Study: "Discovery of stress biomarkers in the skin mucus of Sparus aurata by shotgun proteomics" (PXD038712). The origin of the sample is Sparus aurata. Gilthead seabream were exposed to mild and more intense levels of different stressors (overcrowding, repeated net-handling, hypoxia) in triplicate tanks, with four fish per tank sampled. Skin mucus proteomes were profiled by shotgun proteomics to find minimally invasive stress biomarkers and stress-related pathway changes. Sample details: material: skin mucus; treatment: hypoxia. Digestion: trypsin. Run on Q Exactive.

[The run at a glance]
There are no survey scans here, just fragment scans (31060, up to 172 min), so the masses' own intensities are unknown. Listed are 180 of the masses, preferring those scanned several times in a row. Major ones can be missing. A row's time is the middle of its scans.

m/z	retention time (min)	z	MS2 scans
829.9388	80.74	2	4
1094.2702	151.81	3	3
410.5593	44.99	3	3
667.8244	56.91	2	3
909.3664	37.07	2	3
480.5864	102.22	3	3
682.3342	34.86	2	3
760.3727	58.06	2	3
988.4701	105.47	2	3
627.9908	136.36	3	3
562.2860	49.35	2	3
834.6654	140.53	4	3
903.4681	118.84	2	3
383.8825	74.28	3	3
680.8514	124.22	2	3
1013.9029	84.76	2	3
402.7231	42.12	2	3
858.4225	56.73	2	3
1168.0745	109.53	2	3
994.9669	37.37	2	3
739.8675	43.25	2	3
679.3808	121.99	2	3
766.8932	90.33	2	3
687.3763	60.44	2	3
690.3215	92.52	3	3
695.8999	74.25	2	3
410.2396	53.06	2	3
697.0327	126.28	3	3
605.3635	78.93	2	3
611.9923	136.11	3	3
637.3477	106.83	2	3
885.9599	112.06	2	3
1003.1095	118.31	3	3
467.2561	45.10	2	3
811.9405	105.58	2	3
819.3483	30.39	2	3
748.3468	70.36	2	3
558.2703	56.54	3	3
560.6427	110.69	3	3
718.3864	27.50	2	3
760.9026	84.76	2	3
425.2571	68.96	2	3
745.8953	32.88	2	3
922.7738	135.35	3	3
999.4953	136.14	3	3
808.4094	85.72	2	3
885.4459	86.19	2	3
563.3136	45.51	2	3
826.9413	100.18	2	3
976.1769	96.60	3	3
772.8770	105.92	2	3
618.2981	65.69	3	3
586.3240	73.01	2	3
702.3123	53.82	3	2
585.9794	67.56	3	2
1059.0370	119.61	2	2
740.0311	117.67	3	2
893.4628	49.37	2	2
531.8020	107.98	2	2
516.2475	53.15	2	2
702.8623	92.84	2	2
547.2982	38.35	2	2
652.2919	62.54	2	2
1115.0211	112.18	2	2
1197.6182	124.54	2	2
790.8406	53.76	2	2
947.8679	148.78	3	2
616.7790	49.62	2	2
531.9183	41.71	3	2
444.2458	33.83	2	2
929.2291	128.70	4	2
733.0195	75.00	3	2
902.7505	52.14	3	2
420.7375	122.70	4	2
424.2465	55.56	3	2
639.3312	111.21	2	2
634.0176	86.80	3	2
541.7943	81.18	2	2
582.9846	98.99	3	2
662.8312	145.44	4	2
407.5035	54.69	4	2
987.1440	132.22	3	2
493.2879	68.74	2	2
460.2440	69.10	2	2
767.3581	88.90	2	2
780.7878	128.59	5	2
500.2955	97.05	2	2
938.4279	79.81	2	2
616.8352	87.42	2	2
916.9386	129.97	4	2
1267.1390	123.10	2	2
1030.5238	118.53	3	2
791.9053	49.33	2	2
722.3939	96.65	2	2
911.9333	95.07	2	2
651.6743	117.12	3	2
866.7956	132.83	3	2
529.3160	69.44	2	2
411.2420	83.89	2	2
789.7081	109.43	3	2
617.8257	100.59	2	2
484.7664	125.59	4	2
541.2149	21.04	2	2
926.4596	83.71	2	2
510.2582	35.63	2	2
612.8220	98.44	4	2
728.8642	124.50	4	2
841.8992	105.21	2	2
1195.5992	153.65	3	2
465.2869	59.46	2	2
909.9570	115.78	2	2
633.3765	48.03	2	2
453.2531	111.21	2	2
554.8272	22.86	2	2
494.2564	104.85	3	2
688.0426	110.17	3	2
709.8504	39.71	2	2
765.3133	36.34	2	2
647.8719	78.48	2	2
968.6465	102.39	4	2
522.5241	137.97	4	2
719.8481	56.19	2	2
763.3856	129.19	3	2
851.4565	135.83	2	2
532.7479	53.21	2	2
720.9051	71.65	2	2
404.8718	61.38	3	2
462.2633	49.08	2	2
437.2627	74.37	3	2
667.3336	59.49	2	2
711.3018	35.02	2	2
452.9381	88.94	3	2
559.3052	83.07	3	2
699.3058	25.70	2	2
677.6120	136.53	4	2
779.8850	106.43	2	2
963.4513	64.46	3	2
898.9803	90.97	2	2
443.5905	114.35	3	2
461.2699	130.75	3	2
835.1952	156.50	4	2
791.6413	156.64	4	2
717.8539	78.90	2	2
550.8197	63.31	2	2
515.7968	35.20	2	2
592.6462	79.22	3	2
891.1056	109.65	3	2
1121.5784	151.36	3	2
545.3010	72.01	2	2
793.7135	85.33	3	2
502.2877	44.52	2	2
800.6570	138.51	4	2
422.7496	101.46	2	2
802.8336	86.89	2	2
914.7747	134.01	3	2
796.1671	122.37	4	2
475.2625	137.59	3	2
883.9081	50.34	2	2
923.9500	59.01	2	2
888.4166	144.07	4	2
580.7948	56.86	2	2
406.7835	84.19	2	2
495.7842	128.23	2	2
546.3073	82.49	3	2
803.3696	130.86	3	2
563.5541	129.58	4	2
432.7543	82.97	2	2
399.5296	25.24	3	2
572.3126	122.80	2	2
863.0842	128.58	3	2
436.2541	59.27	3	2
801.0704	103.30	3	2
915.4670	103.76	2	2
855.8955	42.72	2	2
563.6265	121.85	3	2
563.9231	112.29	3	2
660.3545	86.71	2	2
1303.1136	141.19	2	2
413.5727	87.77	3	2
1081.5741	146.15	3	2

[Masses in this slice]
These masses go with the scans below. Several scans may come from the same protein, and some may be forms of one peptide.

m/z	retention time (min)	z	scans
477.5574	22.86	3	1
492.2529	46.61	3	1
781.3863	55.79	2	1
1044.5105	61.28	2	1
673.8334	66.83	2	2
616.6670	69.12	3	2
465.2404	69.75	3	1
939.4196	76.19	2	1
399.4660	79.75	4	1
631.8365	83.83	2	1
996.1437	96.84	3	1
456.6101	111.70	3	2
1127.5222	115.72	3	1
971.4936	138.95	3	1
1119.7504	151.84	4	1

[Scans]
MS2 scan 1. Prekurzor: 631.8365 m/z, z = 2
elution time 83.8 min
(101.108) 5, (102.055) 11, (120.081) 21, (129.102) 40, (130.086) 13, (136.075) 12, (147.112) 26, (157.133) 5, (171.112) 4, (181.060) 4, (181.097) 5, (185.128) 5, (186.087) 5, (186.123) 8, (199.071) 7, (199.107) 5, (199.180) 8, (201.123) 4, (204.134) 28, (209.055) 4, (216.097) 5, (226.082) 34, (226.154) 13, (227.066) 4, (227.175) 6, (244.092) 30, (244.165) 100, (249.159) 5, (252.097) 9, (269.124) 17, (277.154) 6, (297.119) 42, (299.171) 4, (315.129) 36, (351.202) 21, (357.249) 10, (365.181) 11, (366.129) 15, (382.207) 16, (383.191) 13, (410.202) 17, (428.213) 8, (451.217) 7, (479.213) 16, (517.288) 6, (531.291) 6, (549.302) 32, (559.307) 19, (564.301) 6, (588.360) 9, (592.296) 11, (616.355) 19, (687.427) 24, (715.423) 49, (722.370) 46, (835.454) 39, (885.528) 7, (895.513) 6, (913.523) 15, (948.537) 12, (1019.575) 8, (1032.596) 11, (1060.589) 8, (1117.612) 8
Candidates:
#1 ENALLYSDIPK (near certain)
Peak assignments:
imm. K 101.108
a(1) 102.055
y(1)-18 129.102
y(1)-17 130.086
imm. Y 136.075
y(1) 147.112
internal AL-28 157.133
internal AL 185.128
internal NA 186.087
internal LL-28 199.180
a(2) 216.097
b(2)-18 226.082
y(2)-18 226.154
b(2)-17 227.066
internal LL 227.175
b(2) 244.092
y(2) 244.165
internal LY-28 249.159
internal LY 277.154
b(3)-18 297.119
internal NAL 299.171
b(3) 315.129
y(3) 357.249
internal YSD 366.129
b(4)-18 410.202
b(4) 428.213
internal LYSD 479.213
y(5) 559.307
y(6) 722.370
y(7) 835.454
y(8) 948.537
y(9) 1019.575
Probably co-isolated: RFVNVVPTFGK (2+), giving y(2) 204.134, y(3) 351.202, b(4) 517.288, y(5) 549.302, b(5) 616.355, b(6) 715.423, b(8) 913.523, b(9) 1060.589, b(10) 1117.612

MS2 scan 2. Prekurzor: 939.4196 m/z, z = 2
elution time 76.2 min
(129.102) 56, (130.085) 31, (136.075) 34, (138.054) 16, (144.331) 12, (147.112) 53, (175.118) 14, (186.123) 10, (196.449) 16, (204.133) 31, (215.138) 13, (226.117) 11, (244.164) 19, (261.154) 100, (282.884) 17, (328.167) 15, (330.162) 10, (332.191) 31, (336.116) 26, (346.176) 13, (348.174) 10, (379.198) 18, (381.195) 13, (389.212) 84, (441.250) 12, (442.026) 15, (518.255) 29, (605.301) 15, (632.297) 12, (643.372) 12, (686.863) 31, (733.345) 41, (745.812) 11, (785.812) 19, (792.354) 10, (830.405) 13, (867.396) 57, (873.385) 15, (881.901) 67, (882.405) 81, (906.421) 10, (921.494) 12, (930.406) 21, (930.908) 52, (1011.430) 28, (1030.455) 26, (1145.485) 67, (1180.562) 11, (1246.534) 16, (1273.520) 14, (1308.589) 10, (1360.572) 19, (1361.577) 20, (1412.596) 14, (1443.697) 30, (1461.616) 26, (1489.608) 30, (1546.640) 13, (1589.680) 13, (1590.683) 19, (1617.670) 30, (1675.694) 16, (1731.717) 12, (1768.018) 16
Candidates: none found

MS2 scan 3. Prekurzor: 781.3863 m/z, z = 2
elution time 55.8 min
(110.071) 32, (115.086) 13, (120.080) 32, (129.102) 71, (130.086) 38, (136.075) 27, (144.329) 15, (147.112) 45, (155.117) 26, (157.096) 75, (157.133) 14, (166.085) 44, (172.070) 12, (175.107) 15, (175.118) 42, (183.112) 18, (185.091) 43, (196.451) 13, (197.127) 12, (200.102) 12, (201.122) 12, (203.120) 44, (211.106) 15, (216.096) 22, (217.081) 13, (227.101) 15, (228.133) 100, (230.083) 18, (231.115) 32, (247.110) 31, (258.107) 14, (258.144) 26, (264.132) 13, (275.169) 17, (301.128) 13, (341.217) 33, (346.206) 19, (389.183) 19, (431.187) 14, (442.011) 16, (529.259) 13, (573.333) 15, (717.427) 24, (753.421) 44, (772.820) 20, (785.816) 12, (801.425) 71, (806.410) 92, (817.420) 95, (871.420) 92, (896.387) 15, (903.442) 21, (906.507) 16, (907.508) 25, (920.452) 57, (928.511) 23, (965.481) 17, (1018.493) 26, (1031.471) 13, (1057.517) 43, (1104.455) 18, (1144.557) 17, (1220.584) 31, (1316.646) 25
Candidates:
#1 NTSQIFPPTSGGAER (very likely)
Peak assignments:
imm. F 120.080
y(1) 175.118
b(2) 216.096
b(4) 431.187
y(9) 871.420
y(10) 1018.493

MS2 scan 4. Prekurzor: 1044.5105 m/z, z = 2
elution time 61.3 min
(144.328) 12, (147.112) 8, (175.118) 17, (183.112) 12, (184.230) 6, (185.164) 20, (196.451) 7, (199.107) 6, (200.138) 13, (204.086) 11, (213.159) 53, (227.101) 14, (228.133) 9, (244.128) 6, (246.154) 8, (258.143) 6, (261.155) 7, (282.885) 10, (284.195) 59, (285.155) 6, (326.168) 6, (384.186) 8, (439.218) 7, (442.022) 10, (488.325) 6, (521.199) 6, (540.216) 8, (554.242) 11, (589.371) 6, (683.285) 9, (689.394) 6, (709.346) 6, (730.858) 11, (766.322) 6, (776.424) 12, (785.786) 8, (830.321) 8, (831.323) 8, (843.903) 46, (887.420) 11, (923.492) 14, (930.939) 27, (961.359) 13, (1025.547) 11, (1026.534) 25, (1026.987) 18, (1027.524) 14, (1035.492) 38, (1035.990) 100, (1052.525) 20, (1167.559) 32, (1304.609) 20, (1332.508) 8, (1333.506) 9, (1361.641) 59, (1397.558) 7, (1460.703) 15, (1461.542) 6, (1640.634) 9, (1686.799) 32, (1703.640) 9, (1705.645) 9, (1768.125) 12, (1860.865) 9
Candidates:
#1 QVSSPEVGHDEFSTQTLAR (very likely)
Peak assignments:
y(1) 175.118
internal PE-28 199.107
a(2) 200.138
internal PE 227.101
b(2) 228.133
y(2) 246.154
internal PEV 326.168
b(4)-18 384.186
y(6) 689.394
b(7)-18 709.346
y(13)(2+) 730.858
y(7) 776.424
y(15)(2+) 843.903
y(16)(2+) 887.420
y(8) 923.492
y(17)(2+) 930.939
precursor-18(2+) 1035.492
precursor-17(2+) 1035.990
y(9) 1052.525
y(10) 1167.559
y(11) 1304.609
y(12) 1361.641
y(13) 1460.703
y(15) 1686.799
y(17) 1860.865
Probably co-isolated: VLAVNQENEQMM[Oxidation]EDYEK (2+), giving y(1) 147.112, b(2) 213.159, b(3) 284.195, y(3) 439.218, y(4) 554.242, y(5) 683.285, y(6) 830.321, y(7) 961.359, y(10) 1332.508, y(11) 1461.542, y(13) 1703.640

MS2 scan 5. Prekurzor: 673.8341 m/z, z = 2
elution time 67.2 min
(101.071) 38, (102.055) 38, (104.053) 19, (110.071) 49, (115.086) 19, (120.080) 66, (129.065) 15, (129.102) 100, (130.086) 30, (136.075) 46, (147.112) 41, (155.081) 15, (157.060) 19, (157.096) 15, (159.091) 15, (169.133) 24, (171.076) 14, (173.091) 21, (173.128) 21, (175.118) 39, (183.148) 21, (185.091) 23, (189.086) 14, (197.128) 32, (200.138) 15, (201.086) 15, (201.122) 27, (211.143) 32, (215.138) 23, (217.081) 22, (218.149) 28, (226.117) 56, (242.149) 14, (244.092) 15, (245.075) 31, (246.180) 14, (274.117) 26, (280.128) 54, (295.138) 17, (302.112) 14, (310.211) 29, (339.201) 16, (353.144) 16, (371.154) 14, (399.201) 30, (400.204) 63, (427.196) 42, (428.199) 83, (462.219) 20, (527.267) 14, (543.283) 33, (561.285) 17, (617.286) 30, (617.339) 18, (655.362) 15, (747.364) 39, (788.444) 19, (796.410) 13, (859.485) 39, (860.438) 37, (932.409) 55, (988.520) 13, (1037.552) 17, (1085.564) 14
Candidates:
#1 SSSPQIWVDEAK (near certain)
Peak assignments:
imm. Q 101.071
imm. E 102.055
y(1)-18 129.102
y(1)-17 130.086
y(1) 147.112
b(2)-18 157.060
imm. W 159.091
y(2)-18 200.138
y(2)-17 201.122
y(2) 218.149
b(3)-18 244.092
y(4) 462.219
y(9)(2+) 543.283
y(5) 561.285
y(6) 747.364
y(7) 860.438
y(9) 1085.564

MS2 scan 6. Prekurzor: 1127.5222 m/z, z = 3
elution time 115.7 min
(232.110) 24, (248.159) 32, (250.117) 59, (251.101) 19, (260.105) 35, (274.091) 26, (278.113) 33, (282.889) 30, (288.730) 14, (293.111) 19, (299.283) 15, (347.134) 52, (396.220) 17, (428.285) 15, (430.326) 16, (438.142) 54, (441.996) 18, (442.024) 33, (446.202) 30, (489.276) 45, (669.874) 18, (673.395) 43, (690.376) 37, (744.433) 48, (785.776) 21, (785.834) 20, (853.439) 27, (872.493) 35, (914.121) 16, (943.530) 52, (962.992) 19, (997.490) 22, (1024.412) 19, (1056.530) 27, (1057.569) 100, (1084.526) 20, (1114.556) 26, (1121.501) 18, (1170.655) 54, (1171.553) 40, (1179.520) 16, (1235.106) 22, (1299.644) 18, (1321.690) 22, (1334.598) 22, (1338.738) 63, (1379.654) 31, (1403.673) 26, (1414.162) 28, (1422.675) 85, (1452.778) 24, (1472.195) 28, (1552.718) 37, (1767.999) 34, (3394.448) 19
Candidates:
#1 NYC[Carbamidomethyl]VSC[Carbamidomethyl]QELDSDVDKDNPALNAQAALSQVR (very likely)
Peak assignments:
a(2) 250.117
b(2)-18 260.105
b(2) 278.113
internal C[Carbamidomethyl]VS 347.134
internal NPAL 396.220
b(3) 438.142
y(4) 489.276
y(13)(2+) 669.874
y(6) 673.395
y(7) 744.433
y(8) 872.493
y(9) 943.530
y(20)(2+) 1056.530
y(10) 1057.569
precursor-18(3+) 1121.501
y(11) 1170.655
y(23)(2+) 1235.106
y(13) 1338.738
y(26)-17(2+) 1414.162
y(26)(2+) 1422.675
y(14) 1452.778
y(27)(2+) 1472.195

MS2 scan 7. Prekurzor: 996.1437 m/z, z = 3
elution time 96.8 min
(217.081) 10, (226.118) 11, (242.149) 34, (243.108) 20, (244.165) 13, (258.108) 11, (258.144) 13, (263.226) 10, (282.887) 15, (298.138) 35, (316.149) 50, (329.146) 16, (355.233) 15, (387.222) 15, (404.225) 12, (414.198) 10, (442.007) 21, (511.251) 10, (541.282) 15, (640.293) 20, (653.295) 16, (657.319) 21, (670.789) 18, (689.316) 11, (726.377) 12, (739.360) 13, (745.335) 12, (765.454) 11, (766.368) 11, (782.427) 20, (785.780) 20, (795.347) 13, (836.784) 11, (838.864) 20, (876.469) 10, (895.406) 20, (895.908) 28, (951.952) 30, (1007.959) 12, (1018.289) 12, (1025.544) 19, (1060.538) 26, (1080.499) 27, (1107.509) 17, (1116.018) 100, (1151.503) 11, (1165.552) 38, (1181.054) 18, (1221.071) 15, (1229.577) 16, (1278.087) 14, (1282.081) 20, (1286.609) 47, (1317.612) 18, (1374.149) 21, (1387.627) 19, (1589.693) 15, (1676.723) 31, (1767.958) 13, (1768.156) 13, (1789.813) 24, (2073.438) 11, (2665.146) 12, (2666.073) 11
Candidates:
#1 VTDVNQVAEQLLSSDSC[Carbamidomethyl]DKDQIHQTR (near certain)
Peak assignments:
internal TD 217.081
internal QL 242.149
internal NQ 243.108
internal EQ 258.108
b(3)-18 298.138
b(3) 316.149
internal DVN 329.146
internal QLL 355.233
y(3) 404.225
b(5)-18 511.251
y(4) 541.282
b(6)-17 640.293
b(6) 657.319
b(7)-17 739.360
y(6) 782.427
y(13)(2+) 795.347
y(14)(2+) 838.864
y(15)(2+) 895.406
y(15)(2+) M+1 895.908
y(16)(2+) 951.952
y(8) 1025.544
y(18)(2+) 1080.499
y(19)-17(2+) 1107.509
y(19)(2+) 1116.018
y(20)(2+) 1165.552
y(21)-17(2+) 1221.071
y(21)(2+) 1229.577
y(22)-17(2+) 1278.087
y(22)(2+) 1286.609
y(11) 1387.627
y(13) 1589.693
y(14) 1676.723
y(15) 1789.813

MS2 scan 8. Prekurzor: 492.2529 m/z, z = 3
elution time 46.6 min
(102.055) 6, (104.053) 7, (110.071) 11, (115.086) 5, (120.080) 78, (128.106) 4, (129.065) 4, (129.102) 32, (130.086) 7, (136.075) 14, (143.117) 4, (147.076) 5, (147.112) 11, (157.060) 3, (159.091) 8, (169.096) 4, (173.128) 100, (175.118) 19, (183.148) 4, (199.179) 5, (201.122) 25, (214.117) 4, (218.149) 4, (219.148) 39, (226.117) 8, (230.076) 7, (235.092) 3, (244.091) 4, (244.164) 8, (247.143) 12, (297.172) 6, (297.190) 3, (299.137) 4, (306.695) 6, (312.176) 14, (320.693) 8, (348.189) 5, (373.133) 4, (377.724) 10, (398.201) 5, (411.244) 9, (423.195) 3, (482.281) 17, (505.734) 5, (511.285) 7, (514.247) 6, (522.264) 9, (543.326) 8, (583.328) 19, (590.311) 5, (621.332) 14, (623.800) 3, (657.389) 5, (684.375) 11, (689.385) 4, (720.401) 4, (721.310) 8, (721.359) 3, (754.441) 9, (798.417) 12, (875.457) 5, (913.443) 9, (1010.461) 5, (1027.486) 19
Candidates:
#1 SLFVNDNTTAVHR at M+1 (very likely)
Peak assignments:
imm. H 110.071
imm. F 120.080
a(2) 173.128
y(1) 175.118
b(2) 201.122
internal VN 214.117
internal FV-28 219.148
internal ND 230.076
internal FV 247.143
y(2) 312.176
b(3) 348.189
y(3) 411.244
y(4) 482.281
y(9)-17(2+) 505.734
y(9)(2+) 514.247
y(5) 583.328
y(6) 684.375
y(7) 798.417
y(8) 913.443
y(9)-17 1010.461
y(9) 1027.486
Probably co-isolated: GVEHVVVPGDKLPK (3+), giving y(1) 147.112, y(2) 244.164, b(4) 423.195, b(5) 522.264, b(6) 621.332, y(6) 657.389, b(7) 720.401, y(7) 754.441

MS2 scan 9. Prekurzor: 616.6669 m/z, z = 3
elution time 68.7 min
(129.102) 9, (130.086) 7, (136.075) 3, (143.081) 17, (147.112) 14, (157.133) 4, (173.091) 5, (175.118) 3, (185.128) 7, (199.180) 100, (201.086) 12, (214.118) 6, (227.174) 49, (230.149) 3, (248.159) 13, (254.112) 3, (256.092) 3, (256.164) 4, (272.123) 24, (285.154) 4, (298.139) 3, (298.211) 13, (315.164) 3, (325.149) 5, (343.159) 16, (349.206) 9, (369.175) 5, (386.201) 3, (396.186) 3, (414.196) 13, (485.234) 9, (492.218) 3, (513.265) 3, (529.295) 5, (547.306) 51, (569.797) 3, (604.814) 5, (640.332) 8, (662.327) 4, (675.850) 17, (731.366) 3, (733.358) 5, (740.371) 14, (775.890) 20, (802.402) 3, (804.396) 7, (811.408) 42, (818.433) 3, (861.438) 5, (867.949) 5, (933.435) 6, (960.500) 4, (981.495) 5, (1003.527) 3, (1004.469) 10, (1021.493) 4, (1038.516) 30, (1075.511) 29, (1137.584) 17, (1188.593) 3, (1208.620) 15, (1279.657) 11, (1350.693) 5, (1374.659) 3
Candidates: no reliable match

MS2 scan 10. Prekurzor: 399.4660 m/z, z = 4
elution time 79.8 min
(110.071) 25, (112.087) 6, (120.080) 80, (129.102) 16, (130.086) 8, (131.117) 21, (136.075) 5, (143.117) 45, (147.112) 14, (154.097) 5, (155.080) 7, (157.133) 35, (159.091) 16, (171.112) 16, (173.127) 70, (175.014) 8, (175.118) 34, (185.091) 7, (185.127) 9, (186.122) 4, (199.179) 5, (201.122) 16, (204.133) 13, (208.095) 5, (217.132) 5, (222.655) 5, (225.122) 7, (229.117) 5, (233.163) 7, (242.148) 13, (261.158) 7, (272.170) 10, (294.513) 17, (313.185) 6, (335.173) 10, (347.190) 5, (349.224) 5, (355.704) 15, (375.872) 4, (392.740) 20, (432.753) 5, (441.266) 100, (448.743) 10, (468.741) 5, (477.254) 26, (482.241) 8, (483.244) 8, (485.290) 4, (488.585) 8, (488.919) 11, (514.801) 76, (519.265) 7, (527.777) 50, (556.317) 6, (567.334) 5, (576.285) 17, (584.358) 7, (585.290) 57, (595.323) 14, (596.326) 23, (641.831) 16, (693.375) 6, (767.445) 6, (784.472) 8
Candidates:
#1 LQALDTGWHELRR (near certain)
Peak assignments:
imm. H 110.071
imm. R-17 112.087
imm. W 159.091
y(1) 175.118
y(3)(2+) 222.655
b(2)-17 225.122
b(2) 242.148
b(3) 313.185
y(5)-17(2+) 347.190
y(5)(2+) 355.704
y(6)(2+) 448.743
y(7)-17(2+) 468.741
y(7)(2+) 477.254
y(8)-17(2+) 519.265
y(8)(2+) 527.777
y(4)-17 556.317
y(9)(2+) 585.290
y(10)(2+) 641.831
y(5)-17 693.375

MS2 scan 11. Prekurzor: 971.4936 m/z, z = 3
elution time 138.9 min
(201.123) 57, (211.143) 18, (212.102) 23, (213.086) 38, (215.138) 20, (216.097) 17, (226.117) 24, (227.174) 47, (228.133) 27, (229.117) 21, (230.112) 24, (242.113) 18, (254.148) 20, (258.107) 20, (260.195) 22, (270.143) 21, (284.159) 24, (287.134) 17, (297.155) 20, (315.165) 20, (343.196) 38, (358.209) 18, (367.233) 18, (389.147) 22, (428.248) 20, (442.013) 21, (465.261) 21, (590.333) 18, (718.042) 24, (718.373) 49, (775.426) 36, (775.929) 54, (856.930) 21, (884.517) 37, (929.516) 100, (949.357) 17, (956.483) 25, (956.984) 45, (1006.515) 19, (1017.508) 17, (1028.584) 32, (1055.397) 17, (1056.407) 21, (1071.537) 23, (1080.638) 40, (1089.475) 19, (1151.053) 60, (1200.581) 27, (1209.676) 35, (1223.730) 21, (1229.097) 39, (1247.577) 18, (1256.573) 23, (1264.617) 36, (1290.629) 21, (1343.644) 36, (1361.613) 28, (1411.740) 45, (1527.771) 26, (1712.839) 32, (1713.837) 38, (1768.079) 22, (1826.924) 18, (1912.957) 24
Candidates:
#1 ILSAAGVC[Carbamidomethyl]EVSLWDSDEPVPREELLK (near certain)
Peak assignments:
internal SAA-18 212.102
b(2) 227.174
internal AGV 228.133
internal SAA 230.112
y(2) 260.195
internal SAAG 287.134
internal LSAA 343.196
b(4)-18 367.233
internal VC[Carbamidomethyl]E 389.147
y(14)(2+) 856.930
y(7) 884.517
y(16)(2+) 956.984
y(17)(2+) 1006.515
y(9) 1080.638
y(19)(2+) 1151.053
y(20)(2+) 1200.581
y(10) 1209.676
y(21)(2+) 1229.097
y(22)(2+) 1264.617
y(24)(2+) 1343.644
y(12) 1411.740
y(14) 1712.839
y(14) M+1 1713.837
y(16) 1912.957

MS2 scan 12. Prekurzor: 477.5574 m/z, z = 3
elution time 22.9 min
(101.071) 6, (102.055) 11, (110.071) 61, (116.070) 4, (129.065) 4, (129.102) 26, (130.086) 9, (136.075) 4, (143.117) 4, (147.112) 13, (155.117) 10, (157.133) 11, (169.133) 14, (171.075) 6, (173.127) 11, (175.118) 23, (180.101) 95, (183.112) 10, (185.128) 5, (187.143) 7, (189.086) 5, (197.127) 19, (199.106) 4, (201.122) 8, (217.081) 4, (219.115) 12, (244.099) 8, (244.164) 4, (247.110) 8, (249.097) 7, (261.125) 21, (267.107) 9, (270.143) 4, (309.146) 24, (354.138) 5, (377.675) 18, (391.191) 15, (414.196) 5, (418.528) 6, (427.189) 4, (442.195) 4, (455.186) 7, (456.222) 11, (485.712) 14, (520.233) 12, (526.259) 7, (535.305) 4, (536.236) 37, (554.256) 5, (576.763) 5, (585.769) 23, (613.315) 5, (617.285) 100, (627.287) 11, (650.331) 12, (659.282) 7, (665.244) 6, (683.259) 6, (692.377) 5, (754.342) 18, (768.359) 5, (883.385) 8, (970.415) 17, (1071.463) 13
Candidates:
#1 LM[Oxidation]VTSEHPESER (near certain)
Peak assignments:
imm. E 102.055
imm. H 110.071
internal TS-18 171.075
internal VT-28 173.127
y(1) 175.118
internal VT-18 183.112
internal TS 189.086
b(2)-64 197.127
internal VT 201.122
internal SE 217.081
internal M[Oxidation]V-28 219.115
internal M[Oxidation]V 247.110
internal EH-18 249.097
b(2) 261.125
internal EH 267.107
y(5)(2+) 309.146
internal SEH 354.138
y(6)(2+) 377.675
y(3) 391.191
y(7)(2+) 442.195
internal TSEH 455.186
precursor-64(3+) 456.222
y(8)(2+) 485.712
y(4) 520.233
y(9)(2+) 536.236
y(10)-18(2+) 576.763
y(10)(2+) 585.769
b(6)-64 613.315
y(5) 617.285
y(11)-64(2+) 627.287
y(11)(2+) 659.282
y(6) 754.342
y(7) 883.385
y(8) 970.415
y(9) 1071.463

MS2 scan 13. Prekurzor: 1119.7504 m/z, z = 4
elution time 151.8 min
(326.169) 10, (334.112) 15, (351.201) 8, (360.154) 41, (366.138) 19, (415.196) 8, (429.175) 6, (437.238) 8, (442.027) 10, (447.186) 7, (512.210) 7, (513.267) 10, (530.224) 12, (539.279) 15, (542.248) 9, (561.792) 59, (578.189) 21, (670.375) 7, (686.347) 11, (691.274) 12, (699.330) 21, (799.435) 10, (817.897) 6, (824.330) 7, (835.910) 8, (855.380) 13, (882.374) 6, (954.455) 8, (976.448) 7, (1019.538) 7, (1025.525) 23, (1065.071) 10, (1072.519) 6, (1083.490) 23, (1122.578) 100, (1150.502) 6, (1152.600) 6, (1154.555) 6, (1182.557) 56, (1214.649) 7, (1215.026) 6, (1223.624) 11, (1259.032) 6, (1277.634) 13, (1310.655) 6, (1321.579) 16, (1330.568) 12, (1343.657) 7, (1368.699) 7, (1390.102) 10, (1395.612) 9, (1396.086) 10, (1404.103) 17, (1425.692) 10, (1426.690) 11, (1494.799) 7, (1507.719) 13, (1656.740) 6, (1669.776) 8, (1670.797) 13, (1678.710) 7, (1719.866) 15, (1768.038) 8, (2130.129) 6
Candidates:
#1 LNGSDDDPLHKEPQFWASMMESSGFPFDSTPPEIFSFTGK (very likely)
Peak assignments:
internal DPL 326.169
internal PFD 360.154
internal PPEI 437.238
internal PFDS 447.186
y(9)(2+) 513.267
y(5) 539.279
y(10)(2+) 561.792
y(6) 686.347
y(7) 799.435
y(9) 1025.525
y(10) 1122.578
b(20)(2+) 1150.502
b(21)(2+) 1215.026
y(11) 1223.624
y(12) 1310.655
b(24)(2+) 1330.568
b(25)(2+) 1404.103
y(13) 1425.692
y(13) M+1 1426.690

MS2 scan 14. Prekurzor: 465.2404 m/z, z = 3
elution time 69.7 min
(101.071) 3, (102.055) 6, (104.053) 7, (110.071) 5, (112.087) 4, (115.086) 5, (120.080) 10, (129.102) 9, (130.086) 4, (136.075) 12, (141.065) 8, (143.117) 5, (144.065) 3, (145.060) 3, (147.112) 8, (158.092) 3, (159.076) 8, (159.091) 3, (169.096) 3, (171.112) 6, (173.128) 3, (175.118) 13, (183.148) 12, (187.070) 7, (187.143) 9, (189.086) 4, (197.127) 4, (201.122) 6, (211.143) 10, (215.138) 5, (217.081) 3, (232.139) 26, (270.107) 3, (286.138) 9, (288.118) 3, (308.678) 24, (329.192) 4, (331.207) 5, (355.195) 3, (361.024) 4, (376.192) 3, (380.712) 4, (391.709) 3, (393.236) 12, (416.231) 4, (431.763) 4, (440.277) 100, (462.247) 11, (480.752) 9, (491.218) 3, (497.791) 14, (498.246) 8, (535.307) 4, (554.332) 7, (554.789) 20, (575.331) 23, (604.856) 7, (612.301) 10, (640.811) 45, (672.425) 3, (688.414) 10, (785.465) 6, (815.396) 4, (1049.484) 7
Candidates:
#1 IGDLYTDLRDGR (near certain)
Peak assignments:
imm. R-17 112.087
imm. Y 136.075
a(2) 143.117
y(1)-17 158.092
b(2) 171.112
y(1) 175.118
y(2) 232.139
b(3) 286.138
y(5)(2+) 308.678
y(8)(2+) 498.246
y(9)(2+) 554.789
y(10)(2+) 612.301
y(11)(2+) 640.811
y(7)-17 815.396

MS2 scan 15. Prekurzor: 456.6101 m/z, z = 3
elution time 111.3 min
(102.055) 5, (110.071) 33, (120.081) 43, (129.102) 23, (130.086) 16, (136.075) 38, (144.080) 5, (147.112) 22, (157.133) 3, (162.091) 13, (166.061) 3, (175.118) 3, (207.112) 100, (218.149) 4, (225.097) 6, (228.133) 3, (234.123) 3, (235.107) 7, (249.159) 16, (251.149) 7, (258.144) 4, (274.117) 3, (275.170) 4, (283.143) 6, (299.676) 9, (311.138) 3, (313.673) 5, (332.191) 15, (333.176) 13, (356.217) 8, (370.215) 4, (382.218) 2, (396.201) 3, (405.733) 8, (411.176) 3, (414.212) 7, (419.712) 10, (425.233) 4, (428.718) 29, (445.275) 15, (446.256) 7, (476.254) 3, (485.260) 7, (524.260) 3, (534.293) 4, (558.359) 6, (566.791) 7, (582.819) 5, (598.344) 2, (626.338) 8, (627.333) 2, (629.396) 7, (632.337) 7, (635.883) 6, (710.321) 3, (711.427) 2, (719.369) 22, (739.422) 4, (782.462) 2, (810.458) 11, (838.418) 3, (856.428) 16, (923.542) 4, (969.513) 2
Candidates: no confident match

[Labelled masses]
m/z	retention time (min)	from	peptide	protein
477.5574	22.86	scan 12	LM[Oxidation]VTSEHPESER	SPTBN2
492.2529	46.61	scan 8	SLFVNDNTTAVHR at M+1	PKP1
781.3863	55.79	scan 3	NTSQIFPPTSGGAER	NUBP1
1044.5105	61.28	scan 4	QVSSPEVGHDEFSTQTLAR	SPTBN2
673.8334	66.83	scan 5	SSSPQIWVDEAK	DPP9
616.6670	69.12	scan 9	no label	-
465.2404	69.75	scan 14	IGDLYTDLRDGR	SPTBN2
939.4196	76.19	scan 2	no label	-
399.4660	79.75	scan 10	LQALDTGWHELRR	SPTBN2
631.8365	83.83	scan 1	ENALLYSDIPK	DPP9
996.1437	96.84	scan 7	VTDVNQVAEQLLSSDSC[Carbamidomethyl]DKDQIHQTR	SPTBN2
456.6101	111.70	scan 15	no label	-
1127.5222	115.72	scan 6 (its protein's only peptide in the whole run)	NYC[Carbamidomethyl]VSC[Carbamidomethyl]QELDSDVDKDNPALNAQAALSQVR	ZNRD2 (rests on one peptide)
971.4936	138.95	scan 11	ILSAAGVC[Carbamidomethyl]EVSLWDSDEPVPREELLK	GRHPR
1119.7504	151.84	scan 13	LNGSDDDPLHKEPQFWASMMESSGFPFDSTPPEIFSFTGK	DPP9

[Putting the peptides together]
- Scans 1, 5 and 13: 3 peptides of dipeptidyl-peptidase IV (DPP9, A0A671VDL2). These scans cover residues 148-158, 568-579 and 646-685 of its 932 residues.
- Scans 4, 7, 10, 12 and 14: 5 peptides of Spectrin beta chain (SPTBN2, A0A671YL46). These scans cover residues 78-89, 769-787, 908-933, 1147-1159 and 1659-1670 of its 2377 residues.